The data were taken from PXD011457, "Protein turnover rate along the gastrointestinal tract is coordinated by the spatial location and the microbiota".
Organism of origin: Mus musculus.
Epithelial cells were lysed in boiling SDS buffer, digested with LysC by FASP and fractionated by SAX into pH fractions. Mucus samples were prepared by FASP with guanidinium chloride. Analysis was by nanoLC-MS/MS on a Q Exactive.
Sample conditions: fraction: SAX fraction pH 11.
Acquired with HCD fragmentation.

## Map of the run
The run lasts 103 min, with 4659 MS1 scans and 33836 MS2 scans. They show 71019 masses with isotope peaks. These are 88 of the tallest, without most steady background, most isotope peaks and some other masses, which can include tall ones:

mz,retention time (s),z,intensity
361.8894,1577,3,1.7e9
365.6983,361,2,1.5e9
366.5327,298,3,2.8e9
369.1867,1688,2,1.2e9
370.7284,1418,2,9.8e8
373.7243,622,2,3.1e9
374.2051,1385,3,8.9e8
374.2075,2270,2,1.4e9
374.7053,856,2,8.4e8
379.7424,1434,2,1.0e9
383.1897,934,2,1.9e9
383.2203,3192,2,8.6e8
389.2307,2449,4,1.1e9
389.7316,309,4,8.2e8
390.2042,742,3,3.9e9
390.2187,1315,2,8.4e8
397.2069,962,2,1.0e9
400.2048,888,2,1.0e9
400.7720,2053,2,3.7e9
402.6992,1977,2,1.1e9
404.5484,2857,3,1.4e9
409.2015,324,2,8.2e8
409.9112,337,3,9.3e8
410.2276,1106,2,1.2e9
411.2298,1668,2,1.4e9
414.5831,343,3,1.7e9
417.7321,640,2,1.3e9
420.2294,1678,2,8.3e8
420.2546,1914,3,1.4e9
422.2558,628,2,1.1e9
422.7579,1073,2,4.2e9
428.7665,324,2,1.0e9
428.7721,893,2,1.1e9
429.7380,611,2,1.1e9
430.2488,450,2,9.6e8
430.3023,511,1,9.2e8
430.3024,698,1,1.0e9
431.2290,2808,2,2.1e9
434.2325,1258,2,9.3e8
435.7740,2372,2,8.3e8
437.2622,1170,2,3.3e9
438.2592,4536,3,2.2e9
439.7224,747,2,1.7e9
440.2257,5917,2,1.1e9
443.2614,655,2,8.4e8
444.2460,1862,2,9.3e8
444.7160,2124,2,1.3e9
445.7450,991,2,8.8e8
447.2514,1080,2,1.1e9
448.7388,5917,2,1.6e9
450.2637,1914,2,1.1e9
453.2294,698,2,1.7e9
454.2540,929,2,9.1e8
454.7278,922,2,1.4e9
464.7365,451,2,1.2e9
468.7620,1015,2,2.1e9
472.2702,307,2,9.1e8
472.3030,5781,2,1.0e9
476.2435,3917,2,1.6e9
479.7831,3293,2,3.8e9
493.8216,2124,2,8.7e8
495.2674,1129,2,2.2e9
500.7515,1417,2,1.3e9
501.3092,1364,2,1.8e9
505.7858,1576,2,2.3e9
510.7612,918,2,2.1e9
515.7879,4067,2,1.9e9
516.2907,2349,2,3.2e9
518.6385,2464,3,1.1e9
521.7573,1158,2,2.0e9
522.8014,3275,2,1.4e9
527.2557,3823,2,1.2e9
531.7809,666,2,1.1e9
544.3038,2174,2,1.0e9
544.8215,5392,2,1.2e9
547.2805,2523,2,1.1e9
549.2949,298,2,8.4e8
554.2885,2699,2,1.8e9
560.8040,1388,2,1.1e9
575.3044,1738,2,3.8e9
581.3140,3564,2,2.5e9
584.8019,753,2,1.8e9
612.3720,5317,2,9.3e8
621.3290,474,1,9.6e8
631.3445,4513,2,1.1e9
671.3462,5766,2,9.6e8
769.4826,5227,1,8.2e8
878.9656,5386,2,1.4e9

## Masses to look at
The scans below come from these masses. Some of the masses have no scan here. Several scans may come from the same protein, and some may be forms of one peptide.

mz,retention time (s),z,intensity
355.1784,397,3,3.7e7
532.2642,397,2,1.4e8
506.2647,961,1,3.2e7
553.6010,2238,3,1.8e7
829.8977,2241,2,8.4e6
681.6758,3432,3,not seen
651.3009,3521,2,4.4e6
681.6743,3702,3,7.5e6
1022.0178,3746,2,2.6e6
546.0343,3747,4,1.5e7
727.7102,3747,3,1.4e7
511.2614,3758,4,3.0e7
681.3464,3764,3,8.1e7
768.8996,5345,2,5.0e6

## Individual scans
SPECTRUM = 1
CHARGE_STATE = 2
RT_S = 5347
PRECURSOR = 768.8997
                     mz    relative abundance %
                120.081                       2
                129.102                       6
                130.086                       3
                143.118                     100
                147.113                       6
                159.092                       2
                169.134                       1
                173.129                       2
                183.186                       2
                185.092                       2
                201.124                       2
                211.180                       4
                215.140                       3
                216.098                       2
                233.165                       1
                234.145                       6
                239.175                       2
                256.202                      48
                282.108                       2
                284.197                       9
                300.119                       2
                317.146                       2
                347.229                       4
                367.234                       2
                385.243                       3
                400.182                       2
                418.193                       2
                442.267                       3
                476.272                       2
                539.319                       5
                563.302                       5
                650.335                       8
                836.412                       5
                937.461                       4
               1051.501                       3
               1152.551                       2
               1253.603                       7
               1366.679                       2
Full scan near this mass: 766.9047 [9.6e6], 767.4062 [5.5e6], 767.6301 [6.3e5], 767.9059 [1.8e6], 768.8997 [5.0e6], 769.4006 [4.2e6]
Peptide: [Carbamidomethyl]-ILTTNTWSSELSK, probable, 90%
From: UDP-glucose 6-dehydrogenase (Ugdh, O70475)
Peak labels: 143.118 [a1], 256.202 [a2], 284.197 [b2], 650.335 [y6], 1253.603 [y11], 129.102 [y1-H2O], 147.113 [y1], 234.145 [y2], 836.412 [y7], 563.302 [y5], 347.229 [y3], 937.461 [y8], 1051.501 [y9], 130.086 [y1-NH3], 385.243 [b3], 215.140 [int(LT)], 159.092 [immonium W], 418.193 [int(TTNT)], 216.098 [int(TN)], 1152.551 [y10], 317.146 [int(TTN)], 1366.679 [y12], 173.129 [int(LS-CO)], 476.272 [y4], 201.124 [int(LS)], 367.234 [b3-H2O]

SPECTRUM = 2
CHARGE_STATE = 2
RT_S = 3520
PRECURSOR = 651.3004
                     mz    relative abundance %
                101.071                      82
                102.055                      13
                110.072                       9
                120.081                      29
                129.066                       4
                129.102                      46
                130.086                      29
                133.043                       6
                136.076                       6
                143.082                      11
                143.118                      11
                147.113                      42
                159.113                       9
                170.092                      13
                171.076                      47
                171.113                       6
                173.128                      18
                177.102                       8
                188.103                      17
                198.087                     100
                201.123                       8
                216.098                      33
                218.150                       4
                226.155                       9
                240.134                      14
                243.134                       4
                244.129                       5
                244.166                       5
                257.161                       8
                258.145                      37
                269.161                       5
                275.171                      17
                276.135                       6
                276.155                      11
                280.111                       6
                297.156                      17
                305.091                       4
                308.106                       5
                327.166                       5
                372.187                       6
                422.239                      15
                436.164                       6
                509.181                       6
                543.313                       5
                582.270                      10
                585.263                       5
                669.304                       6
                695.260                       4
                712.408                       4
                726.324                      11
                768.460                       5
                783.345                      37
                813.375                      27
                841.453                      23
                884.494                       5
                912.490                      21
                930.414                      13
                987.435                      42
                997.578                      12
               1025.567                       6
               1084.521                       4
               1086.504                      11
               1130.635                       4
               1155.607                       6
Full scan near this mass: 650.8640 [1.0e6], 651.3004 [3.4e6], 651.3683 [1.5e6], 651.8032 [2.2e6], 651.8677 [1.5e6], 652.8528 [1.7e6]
Peptide: [Carbamidomethyl]-ASVGFGGSC[Carbamidomethyl]FQK, probable, 85%
From: UDP-glucose 6-dehydrogenase (Ugdh, O70475)
Peak labels: 198.087 [b2-H2O], 101.071 [a1], 129.102 [y1-H2O], 147.113 [y1], 987.435 [y9], 783.345 [y7], 258.145 [y2-NH3], 216.098 [b2], 130.086 [y1-NH3], 120.081 [immonium F], 297.156 [b3-H2O], 275.171 [y2], 188.103 [a2], 422.239 [y3], 930.414 [y8], 726.324 [y6], 1086.504 [y10], 582.270 [y4], 257.161 [y2-H2O], 133.043 [immonium C(cam)], 276.135 [int(FQ)], 280.111 [int(C[Carbamidomethyl]F-CO)], 372.187 [b4], 669.304 [y5], 436.164 [int(C[Carbamidomethyl]FQ)], 308.106 [int(C[Carbamidomethyl]F)], 244.129 [int(SVG)], 129.066 [b1], 305.091 [int(GSC[Carbamidomethyl])]

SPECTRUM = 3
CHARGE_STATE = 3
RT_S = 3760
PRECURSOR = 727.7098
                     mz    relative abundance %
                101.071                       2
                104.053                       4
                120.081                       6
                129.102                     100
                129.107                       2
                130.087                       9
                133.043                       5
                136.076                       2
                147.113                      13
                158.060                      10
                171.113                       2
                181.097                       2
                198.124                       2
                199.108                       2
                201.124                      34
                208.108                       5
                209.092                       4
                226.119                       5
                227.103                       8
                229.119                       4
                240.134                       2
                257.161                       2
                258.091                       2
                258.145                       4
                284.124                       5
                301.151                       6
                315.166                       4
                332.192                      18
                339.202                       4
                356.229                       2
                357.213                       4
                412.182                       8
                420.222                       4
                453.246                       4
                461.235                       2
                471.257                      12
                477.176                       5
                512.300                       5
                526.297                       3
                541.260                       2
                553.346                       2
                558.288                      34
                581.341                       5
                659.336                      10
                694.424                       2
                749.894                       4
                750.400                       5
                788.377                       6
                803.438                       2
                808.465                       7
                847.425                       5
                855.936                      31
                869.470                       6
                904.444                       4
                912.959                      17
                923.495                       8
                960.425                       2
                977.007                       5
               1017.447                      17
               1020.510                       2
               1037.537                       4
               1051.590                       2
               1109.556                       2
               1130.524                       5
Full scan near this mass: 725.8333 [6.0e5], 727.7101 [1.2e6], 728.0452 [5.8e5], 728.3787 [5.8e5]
Peptide: DLKNPDRVLIGGDETPEGQK, secure, 99%
From: UDP-glucose 6-dehydrogenase (Ugdh, O70475)
Peak labels: 129.102 [y1-H2O], 558.288 [y5], 201.124 [a2], 855.936 [y16 2+], 332.192 [y3], 912.959 [y17 2+], 1017.447 [y10], 147.113 [y1], 471.257 [b4], 659.336 [y6], 130.087 [y1-NH3], 227.103 [int(PE)], 412.182 [int(PEGQ)], 788.377 [y7], 1130.524 [y11], 750.400 [y14 2+ iso1], 284.124 [int(PEG)], 847.425 [y16-NH3 2+], 581.341 [int(PDRVL)], 977.007 [y18 2+], 749.894 [y14 2+], 229.119 [b2], 258.145 [y2-NH3], 420.222 [b7 2+], 209.092 [int(PE-H2O)], 357.213 [b3], 904.444 [y17-NH3 2+], 339.202 [b3-H2O], 315.166 [y3-NH3], 453.246 [b4-H2O], 526.297 [b9 2+], 541.260 [y5-NH3], 171.113 [int(IG)], 199.108 [int(TP)], 356.229 [int(LKN)], 960.425 [y9], 257.161 [y2-H2O], 1051.590 [b9], 694.424 [int(PDRVLI)], 101.071 [immonium Q], 181.097 [int(TP-H2O)], 461.235 [y4]

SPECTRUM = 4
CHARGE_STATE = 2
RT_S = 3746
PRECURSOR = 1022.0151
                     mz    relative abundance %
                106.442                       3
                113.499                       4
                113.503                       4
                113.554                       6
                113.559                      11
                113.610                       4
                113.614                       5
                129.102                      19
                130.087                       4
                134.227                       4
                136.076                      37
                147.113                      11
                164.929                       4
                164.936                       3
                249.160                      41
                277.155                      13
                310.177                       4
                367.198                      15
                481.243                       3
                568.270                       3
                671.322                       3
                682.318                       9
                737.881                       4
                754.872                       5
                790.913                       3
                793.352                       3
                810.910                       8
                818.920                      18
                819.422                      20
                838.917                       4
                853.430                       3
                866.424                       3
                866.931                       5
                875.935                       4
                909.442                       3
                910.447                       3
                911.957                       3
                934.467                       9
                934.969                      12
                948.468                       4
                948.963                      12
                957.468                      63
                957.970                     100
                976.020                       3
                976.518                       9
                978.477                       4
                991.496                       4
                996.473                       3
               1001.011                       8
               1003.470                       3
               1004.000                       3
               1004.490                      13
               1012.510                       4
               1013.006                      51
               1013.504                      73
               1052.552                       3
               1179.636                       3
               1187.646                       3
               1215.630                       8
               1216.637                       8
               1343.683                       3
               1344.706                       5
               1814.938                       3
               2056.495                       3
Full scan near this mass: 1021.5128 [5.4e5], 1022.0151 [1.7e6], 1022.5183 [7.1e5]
Peptide: YIEAC[Carbamidomethyl]ARRIVQNSNGYK as its M+1 isotope, secure, 99%
From: UDP-glucose 6-dehydrogenase (Ugdh, O70475)
Peak labels: 1013.504 [precursor-NH3 2+ iso1], 1013.006 [precursor-NH3 2+], 249.160 [a2], 136.076 [immonium Y], 819.422 [y14 2+ iso1], 129.102 [y1-H2O], 818.920 [y14 2+], 367.198 [y3], 277.155 [b2], 948.963 [b16 2+ iso1], 147.113 [y1], 682.318 [y6], 1216.637 [b10-NH3 iso1], 1215.630 [b10-NH3], 866.931 [b15 2+], 948.468 [b16 2+], 130.087 [y1-NH3], 1012.510 [precursor-H2O 2+], 737.881 [b12 2+], 310.177 [y2], 793.352 [y7-NH3], 1003.470 [b8-NH3], 910.447 [y8 iso1], 1343.683 [b11-NH3], 909.442 [y8], 568.270 [y5], 481.243 [y4]

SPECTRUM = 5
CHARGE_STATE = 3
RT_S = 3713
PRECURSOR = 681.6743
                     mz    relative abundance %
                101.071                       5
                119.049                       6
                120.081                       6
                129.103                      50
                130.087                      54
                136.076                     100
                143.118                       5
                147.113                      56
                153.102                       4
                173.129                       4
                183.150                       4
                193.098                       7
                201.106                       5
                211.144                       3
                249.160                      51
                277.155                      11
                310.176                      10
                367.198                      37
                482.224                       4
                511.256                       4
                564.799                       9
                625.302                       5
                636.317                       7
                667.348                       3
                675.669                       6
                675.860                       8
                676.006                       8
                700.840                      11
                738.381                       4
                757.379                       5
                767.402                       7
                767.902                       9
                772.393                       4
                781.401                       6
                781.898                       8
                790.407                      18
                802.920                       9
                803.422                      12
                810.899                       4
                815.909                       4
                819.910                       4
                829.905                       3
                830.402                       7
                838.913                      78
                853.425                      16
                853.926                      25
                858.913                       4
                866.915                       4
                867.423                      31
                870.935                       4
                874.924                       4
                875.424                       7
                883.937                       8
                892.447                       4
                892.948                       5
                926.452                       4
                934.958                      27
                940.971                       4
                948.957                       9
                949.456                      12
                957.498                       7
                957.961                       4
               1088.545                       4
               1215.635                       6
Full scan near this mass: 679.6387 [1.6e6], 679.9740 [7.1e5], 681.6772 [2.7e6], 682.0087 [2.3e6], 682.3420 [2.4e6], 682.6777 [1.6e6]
Peptide: YIEAC[Carbamidomethyl]ARRIVQNSN[Deamidated]GYK, favoured, 75%
From: UDP-glucose 6-dehydrogenase (Ugdh, O70475), if the peptide is right
Peak labels: 136.076 [immonium Y], 838.913 [b14 2+], 147.113 [y1], 130.087 [y1-NH3], 249.160 [a2], 129.103 [y1-H2O], 367.198 [y3], 867.423 [b15 2+], 949.456 [b16 2+ iso1], 277.155 [b2], 310.176 [y2], 948.957 [b16 2+], 781.898 [b13 2+ iso1], 883.937 [y15 2+], 676.006 [precursor-H2O 3+ iso1], 875.424 [y15-NH3 2+], 830.402 [b14-NH3 2+], 781.401 [b13 2+], 1215.635 [b10-NH3], 675.669 [precursor-H2O 3+], 101.071 [immonium Q], 810.899 [y14-NH3 2+], 772.393 [b13-H2O 2+], 874.924 [y15-H2O 2+], 482.224 [y4], 858.913 [b15-NH3 2+], 829.905 [b14-H2O 2+]

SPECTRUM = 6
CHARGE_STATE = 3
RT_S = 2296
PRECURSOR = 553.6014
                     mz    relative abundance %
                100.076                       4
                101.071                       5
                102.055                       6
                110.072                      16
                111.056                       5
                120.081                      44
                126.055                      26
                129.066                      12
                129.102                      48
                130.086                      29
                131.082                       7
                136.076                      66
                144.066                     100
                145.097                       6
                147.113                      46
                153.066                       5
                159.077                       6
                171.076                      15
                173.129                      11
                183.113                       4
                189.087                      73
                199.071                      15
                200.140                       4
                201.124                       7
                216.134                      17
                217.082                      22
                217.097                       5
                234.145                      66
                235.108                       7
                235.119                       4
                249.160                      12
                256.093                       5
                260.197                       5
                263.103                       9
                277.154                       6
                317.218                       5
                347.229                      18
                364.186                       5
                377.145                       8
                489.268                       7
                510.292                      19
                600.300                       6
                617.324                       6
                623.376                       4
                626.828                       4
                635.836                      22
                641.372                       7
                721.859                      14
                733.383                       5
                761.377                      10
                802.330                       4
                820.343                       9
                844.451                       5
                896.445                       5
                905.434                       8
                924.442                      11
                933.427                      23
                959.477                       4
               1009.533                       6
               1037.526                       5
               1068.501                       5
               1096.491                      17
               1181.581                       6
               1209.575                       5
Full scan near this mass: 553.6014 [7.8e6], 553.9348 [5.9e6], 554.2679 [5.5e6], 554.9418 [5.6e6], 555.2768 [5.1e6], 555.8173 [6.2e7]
Peptide: DTGDTRESSSIYISK, secure, 99%
From: UDP-glucose 6-dehydrogenase (Ugdh, O70475)
Peak labels: 189.087 [a2], 234.145 [y2], 136.076 [immonium Y], 129.102 [y1-H2O], 147.113 [y1], 130.086 [y1-NH3], 635.836 [y11 2+], 217.082 [b2], 510.292 [y4], 347.229 [y3], 216.134 [y2-H2O], 199.071 [b2-H2O], 721.859 [y13 2+], 249.160 [int(IY-CO)], 173.129 [int(SI-CO)], 131.082 [int(TG-CO)], 201.124 [int(SI)], 102.055 [immonium E], 159.077 [int(TG)], 277.154 [int(IY)], 256.093 [b3-H2O], 364.186 [int(SIY)], 623.376 [y5], 183.113 [int(SI-H2O)], 626.828 [y11-H2O 2+]

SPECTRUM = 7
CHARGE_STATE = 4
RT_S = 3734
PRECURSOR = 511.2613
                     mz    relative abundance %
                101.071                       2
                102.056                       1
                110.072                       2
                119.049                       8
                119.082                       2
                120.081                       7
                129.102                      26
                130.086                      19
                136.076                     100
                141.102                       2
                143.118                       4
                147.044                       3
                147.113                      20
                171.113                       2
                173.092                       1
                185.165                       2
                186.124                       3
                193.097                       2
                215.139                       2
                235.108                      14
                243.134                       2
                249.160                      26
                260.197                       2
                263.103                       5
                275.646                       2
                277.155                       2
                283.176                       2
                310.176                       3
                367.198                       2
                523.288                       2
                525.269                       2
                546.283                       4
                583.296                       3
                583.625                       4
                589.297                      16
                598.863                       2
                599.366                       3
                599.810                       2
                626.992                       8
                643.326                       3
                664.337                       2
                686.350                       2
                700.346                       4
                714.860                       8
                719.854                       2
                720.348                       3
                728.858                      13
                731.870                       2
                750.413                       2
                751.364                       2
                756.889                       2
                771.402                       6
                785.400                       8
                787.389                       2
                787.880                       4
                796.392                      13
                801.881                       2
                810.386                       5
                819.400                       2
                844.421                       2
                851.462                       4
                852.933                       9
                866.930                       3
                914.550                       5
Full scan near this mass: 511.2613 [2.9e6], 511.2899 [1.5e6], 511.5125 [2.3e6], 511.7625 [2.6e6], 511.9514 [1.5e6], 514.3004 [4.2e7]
Peptide: YIEAC[Carbamidomethyl]ARRIVQNSNGYK, probable, 90%
From: UDP-glucose 6-dehydrogenase (Ugdh, O70475)
Peak labels: 136.076 [immonium Y], 249.160 [a2], 129.102 [y1-H2O], 147.113 [y1], 130.086 [y1-NH3], 589.297 [y15 3+], 626.992 [y16 3+], 546.283 [y14 3+], 310.176 [y2], 866.930 [b15 2+], 367.198 [y3], 277.155 [b2], 243.134 [int(IE)], 215.139 [int(IE-CO)], 101.071 [immonium Q], 102.056 [immonium E]

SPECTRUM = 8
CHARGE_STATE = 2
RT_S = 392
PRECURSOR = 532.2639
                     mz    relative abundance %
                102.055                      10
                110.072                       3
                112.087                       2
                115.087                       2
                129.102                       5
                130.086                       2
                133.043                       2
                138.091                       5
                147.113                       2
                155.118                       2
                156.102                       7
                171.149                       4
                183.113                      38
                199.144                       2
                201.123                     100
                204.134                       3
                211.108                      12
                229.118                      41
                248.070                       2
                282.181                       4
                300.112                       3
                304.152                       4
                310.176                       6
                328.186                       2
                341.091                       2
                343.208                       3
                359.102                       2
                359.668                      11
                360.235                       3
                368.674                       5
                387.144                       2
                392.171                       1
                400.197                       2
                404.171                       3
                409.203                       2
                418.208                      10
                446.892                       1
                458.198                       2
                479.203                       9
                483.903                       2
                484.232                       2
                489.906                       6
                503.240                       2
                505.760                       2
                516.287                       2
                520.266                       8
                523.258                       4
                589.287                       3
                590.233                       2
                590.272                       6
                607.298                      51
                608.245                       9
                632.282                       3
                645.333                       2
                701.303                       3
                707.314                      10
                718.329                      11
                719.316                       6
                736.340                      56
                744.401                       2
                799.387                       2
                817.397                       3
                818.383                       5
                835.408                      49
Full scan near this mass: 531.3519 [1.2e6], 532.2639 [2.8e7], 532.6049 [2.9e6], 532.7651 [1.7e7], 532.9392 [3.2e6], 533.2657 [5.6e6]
Peptide: EVVESC[Carbamidomethyl]RGK, secure, 99%
From: UDP-glucose 6-dehydrogenase (Ugdh, O70475)
Peak labels: 201.123 [a2], 736.340 [y6], 607.298 [y5], 835.408 [y7], 229.118 [b2], 211.108 [b2-H2O], 359.668 [y6-H2O 2+], 718.329 [y6-H2O], 102.055 [a1], 418.208 [y7 2+], 520.266 [y4], 310.176 [b3-H2O], 719.316 [y6-NH3], 590.272 [y5-NH3], 818.383 [y7-NH3], 368.674 [y6 2+], 129.102 [y1-H2O], 171.149 [int(VV-CO)], 523.258 [precursor-H2O 2+], 304.152 [y5 2+], 343.208 [y3-NH3], 360.235 [y3], 204.134 [y2], 404.171 [int(SC[Carbamidomethyl]R)], 589.287 [y5-H2O], 817.397 [y7-H2O], 503.240 [y4-NH3], 199.144 [int(VV)], 248.070 [int(SC[Carbamidomethyl])], 130.086 [y1-NH3], 328.186 [b3], 147.113 [y1], 112.087 [immonium R-NH3], 133.043 [immonium C(cam)], 409.203 [y7-H2O 2+]

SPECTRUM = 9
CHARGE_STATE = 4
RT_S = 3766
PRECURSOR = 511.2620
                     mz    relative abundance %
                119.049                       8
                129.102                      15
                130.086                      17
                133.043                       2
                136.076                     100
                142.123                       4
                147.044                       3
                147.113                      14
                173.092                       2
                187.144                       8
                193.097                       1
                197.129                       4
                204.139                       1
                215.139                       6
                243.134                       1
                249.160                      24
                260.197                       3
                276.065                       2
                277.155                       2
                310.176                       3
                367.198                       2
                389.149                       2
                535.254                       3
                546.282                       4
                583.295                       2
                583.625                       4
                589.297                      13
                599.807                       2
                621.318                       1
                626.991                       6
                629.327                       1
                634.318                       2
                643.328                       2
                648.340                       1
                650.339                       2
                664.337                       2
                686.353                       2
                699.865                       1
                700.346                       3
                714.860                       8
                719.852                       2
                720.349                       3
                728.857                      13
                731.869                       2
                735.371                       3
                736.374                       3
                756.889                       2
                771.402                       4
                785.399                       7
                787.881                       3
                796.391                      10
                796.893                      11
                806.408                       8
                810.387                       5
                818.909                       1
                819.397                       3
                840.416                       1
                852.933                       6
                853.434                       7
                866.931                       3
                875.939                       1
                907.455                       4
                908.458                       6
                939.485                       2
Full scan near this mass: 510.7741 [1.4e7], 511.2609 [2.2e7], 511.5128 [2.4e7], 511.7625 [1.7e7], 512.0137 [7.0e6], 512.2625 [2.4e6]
The same precursor as scan 7. Shared peaks include scan 7's b2, b15 2+, y1, y2, y3, y14 3+, y15 3+ and y16 3+.
Peptide: YIEAC[Carbamidomethyl]ARRIVQNSNGYK, probable, 90%
From: UDP-glucose 6-dehydrogenase (Ugdh, O70475)
Peak labels: 136.076 [immonium Y], 249.160 [a2], 130.086 [y1-NH3], 129.102 [y1-H2O], 147.113 [y1], 589.297 [y15 3+], 626.991 [y16 3+], 215.139 [int(IE-CO)], 546.282 [y14 3+], 310.176 [y2], 866.931 [b15 2+], 367.198 [y3], 133.043 [immonium C(cam)], 277.155 [b2], 243.134 [int(IE)]

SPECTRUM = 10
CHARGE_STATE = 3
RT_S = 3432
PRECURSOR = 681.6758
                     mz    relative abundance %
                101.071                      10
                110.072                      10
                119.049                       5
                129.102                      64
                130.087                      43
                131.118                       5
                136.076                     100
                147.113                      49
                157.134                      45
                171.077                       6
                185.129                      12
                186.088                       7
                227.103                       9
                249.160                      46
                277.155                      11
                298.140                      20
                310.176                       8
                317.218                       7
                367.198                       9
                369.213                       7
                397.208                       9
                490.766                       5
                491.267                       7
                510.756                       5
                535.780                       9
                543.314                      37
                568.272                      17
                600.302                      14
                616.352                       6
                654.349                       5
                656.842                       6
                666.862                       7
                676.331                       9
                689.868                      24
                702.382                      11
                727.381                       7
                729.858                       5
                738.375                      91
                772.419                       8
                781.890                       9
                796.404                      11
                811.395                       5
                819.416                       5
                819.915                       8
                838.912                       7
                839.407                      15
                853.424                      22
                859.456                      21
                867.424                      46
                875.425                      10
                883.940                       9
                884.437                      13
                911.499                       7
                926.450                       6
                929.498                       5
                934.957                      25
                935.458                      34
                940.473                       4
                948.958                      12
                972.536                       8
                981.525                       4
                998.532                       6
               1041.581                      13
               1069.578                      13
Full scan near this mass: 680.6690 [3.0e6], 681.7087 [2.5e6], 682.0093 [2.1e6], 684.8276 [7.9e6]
Against scan 9, the neutral mass is about 0.99 Da heavier. The peaks in common include scan 9's b2, y1, y2 and y3. Shifted by that mass, divided by the ion's charge: scan 9's b15 2+ to 867.424.
Peptide: YIEAC[Carbamidomethyl]ARRIVQN[Deamidated]SNGYK, probable, 95%
From: UDP-glucose 6-dehydrogenase (Ugdh, O70475)
Peak labels: 136.076 [immonium Y], 738.375 [b12 2+], 129.102 [y1-H2O], 147.113 [y1], 249.160 [a2], 867.424 [b15 2+], 130.087 [y1-NH3], 568.272 [y5], 884.437 [y15 2+ iso1], 948.958 [b16 2+], 277.155 [b2], 875.425 [y15-NH3 2+], 101.071 [immonium Q], 883.940 [y15 2+], 367.198 [y3], 781.890 [b13 2+], 310.176 [y2], 819.915 [y14 2+ iso1], 838.912 [b14 2+], 819.416 [y14 2+], 729.858 [b12-NH3 2+], 510.756 [b8 2+], 940.473 [y16 2+]

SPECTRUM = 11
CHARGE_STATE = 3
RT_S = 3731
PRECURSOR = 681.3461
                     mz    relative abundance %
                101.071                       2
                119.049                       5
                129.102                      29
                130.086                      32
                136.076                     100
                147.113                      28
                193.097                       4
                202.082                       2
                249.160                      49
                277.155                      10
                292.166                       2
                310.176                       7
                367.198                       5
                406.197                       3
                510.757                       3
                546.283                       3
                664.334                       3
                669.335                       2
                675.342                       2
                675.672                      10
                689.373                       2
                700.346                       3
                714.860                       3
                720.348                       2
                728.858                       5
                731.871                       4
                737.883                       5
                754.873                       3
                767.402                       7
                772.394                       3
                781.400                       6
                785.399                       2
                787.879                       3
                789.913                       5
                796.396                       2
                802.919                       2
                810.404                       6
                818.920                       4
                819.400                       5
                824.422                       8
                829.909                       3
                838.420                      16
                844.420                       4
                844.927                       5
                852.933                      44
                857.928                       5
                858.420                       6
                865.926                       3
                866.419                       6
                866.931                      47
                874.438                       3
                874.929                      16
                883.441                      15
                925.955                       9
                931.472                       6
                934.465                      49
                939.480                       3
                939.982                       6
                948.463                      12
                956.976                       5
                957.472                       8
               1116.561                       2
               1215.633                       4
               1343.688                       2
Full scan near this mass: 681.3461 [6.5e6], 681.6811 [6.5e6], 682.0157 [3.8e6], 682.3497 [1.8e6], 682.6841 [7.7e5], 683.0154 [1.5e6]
The same neutral mass as scan 7, at another charge and at about the same time. Recurring here: that scan's b2, b15 2+, y1, y2, y3 and y14 3+.
Peptide: YIEAC[Carbamidomethyl]ARRIVQNSNGYK, secure, 99%
From: UDP-glucose 6-dehydrogenase (Ugdh, O70475)
Peak labels: 136.076 [immonium Y], 249.160 [a2], 866.931 [b15 2+], 130.086 [y1-NH3], 129.102 [y1-H2O], 147.113 [y1], 874.929 [y15-NH3 2+], 838.420 [b14 2+], 883.441 [y15 2+], 948.463 [b16 2+], 277.155 [b2], 675.672 [precursor-NH3 3+], 310.176 [y2], 781.400 [b13 2+], 939.982 [y16 2+], 931.472 [y16-NH3 2+], 858.420 [b15-NH3 2+], 810.404 [y14-NH3 2+], 367.198 [y3], 737.883 [b12 2+], 857.928 [b15-H2O 2+], 818.920 [y14 2+], 1215.633 [b10-NH3], 510.757 [b8 2+], 546.283 [y14 3+], 406.197 [b3], 772.394 [b13-H2O 2+], 874.438 [y15-H2O 2+], 829.909 [b14-NH3 2+], 675.342 [precursor-H2O 3+], 1116.561 [b9-NH3], 202.082 [int(NS)], 1343.688 [b11-NH3], 292.166 [y2-H2O], 101.071 [immonium Q]

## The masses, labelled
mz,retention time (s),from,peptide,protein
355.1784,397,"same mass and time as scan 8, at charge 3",EVVESC[Carbamidomethyl]RGK,Ugdh
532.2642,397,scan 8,EVVESC[Carbamidomethyl]RGK,Ugdh
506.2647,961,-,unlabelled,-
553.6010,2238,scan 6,DTGDTRESSSIYISK,Ugdh
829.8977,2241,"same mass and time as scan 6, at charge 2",DTGDTRESSSIYISK,Ugdh
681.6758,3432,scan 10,YIEAC[Carbamidomethyl]ARRIVQN[Deamidated]SNGYK,Ugdh
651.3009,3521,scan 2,[Carbamidomethyl]-ASVGFGGSC[Carbamidomethyl]FQK,Ugdh
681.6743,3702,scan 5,YIEAC[Carbamidomethyl]ARRIVQNSN[Deamidated]GYK (uncertain),"Ugdh, if the peptide is right"
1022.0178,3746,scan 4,YIEAC[Carbamidomethyl]ARRIVQNSNGYK as its M+1 isotope,Ugdh
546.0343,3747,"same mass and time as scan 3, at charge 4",DLKNPDRVLIGGDETPEGQK,Ugdh
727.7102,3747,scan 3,DLKNPDRVLIGGDETPEGQK,Ugdh
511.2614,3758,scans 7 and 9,YIEAC[Carbamidomethyl]ARRIVQNSNGYK,Ugdh
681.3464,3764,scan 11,YIEAC[Carbamidomethyl]ARRIVQNSNGYK,Ugdh
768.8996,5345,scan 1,[Carbamidomethyl]-ILTTNTWSSELSK,Ugdh

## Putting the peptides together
- Scans 1, 2, 3, 4, 6, 7, 8, 9, 10 and 11: 6 peptides of UDP-glucose 6-dehydrogenase (Ugdh, O70475). These scans cover residues 59-67, 108-124, 171-190, 208-220, 268-279 and 341-355 of its 493 residues. Scan 5 may belong here too.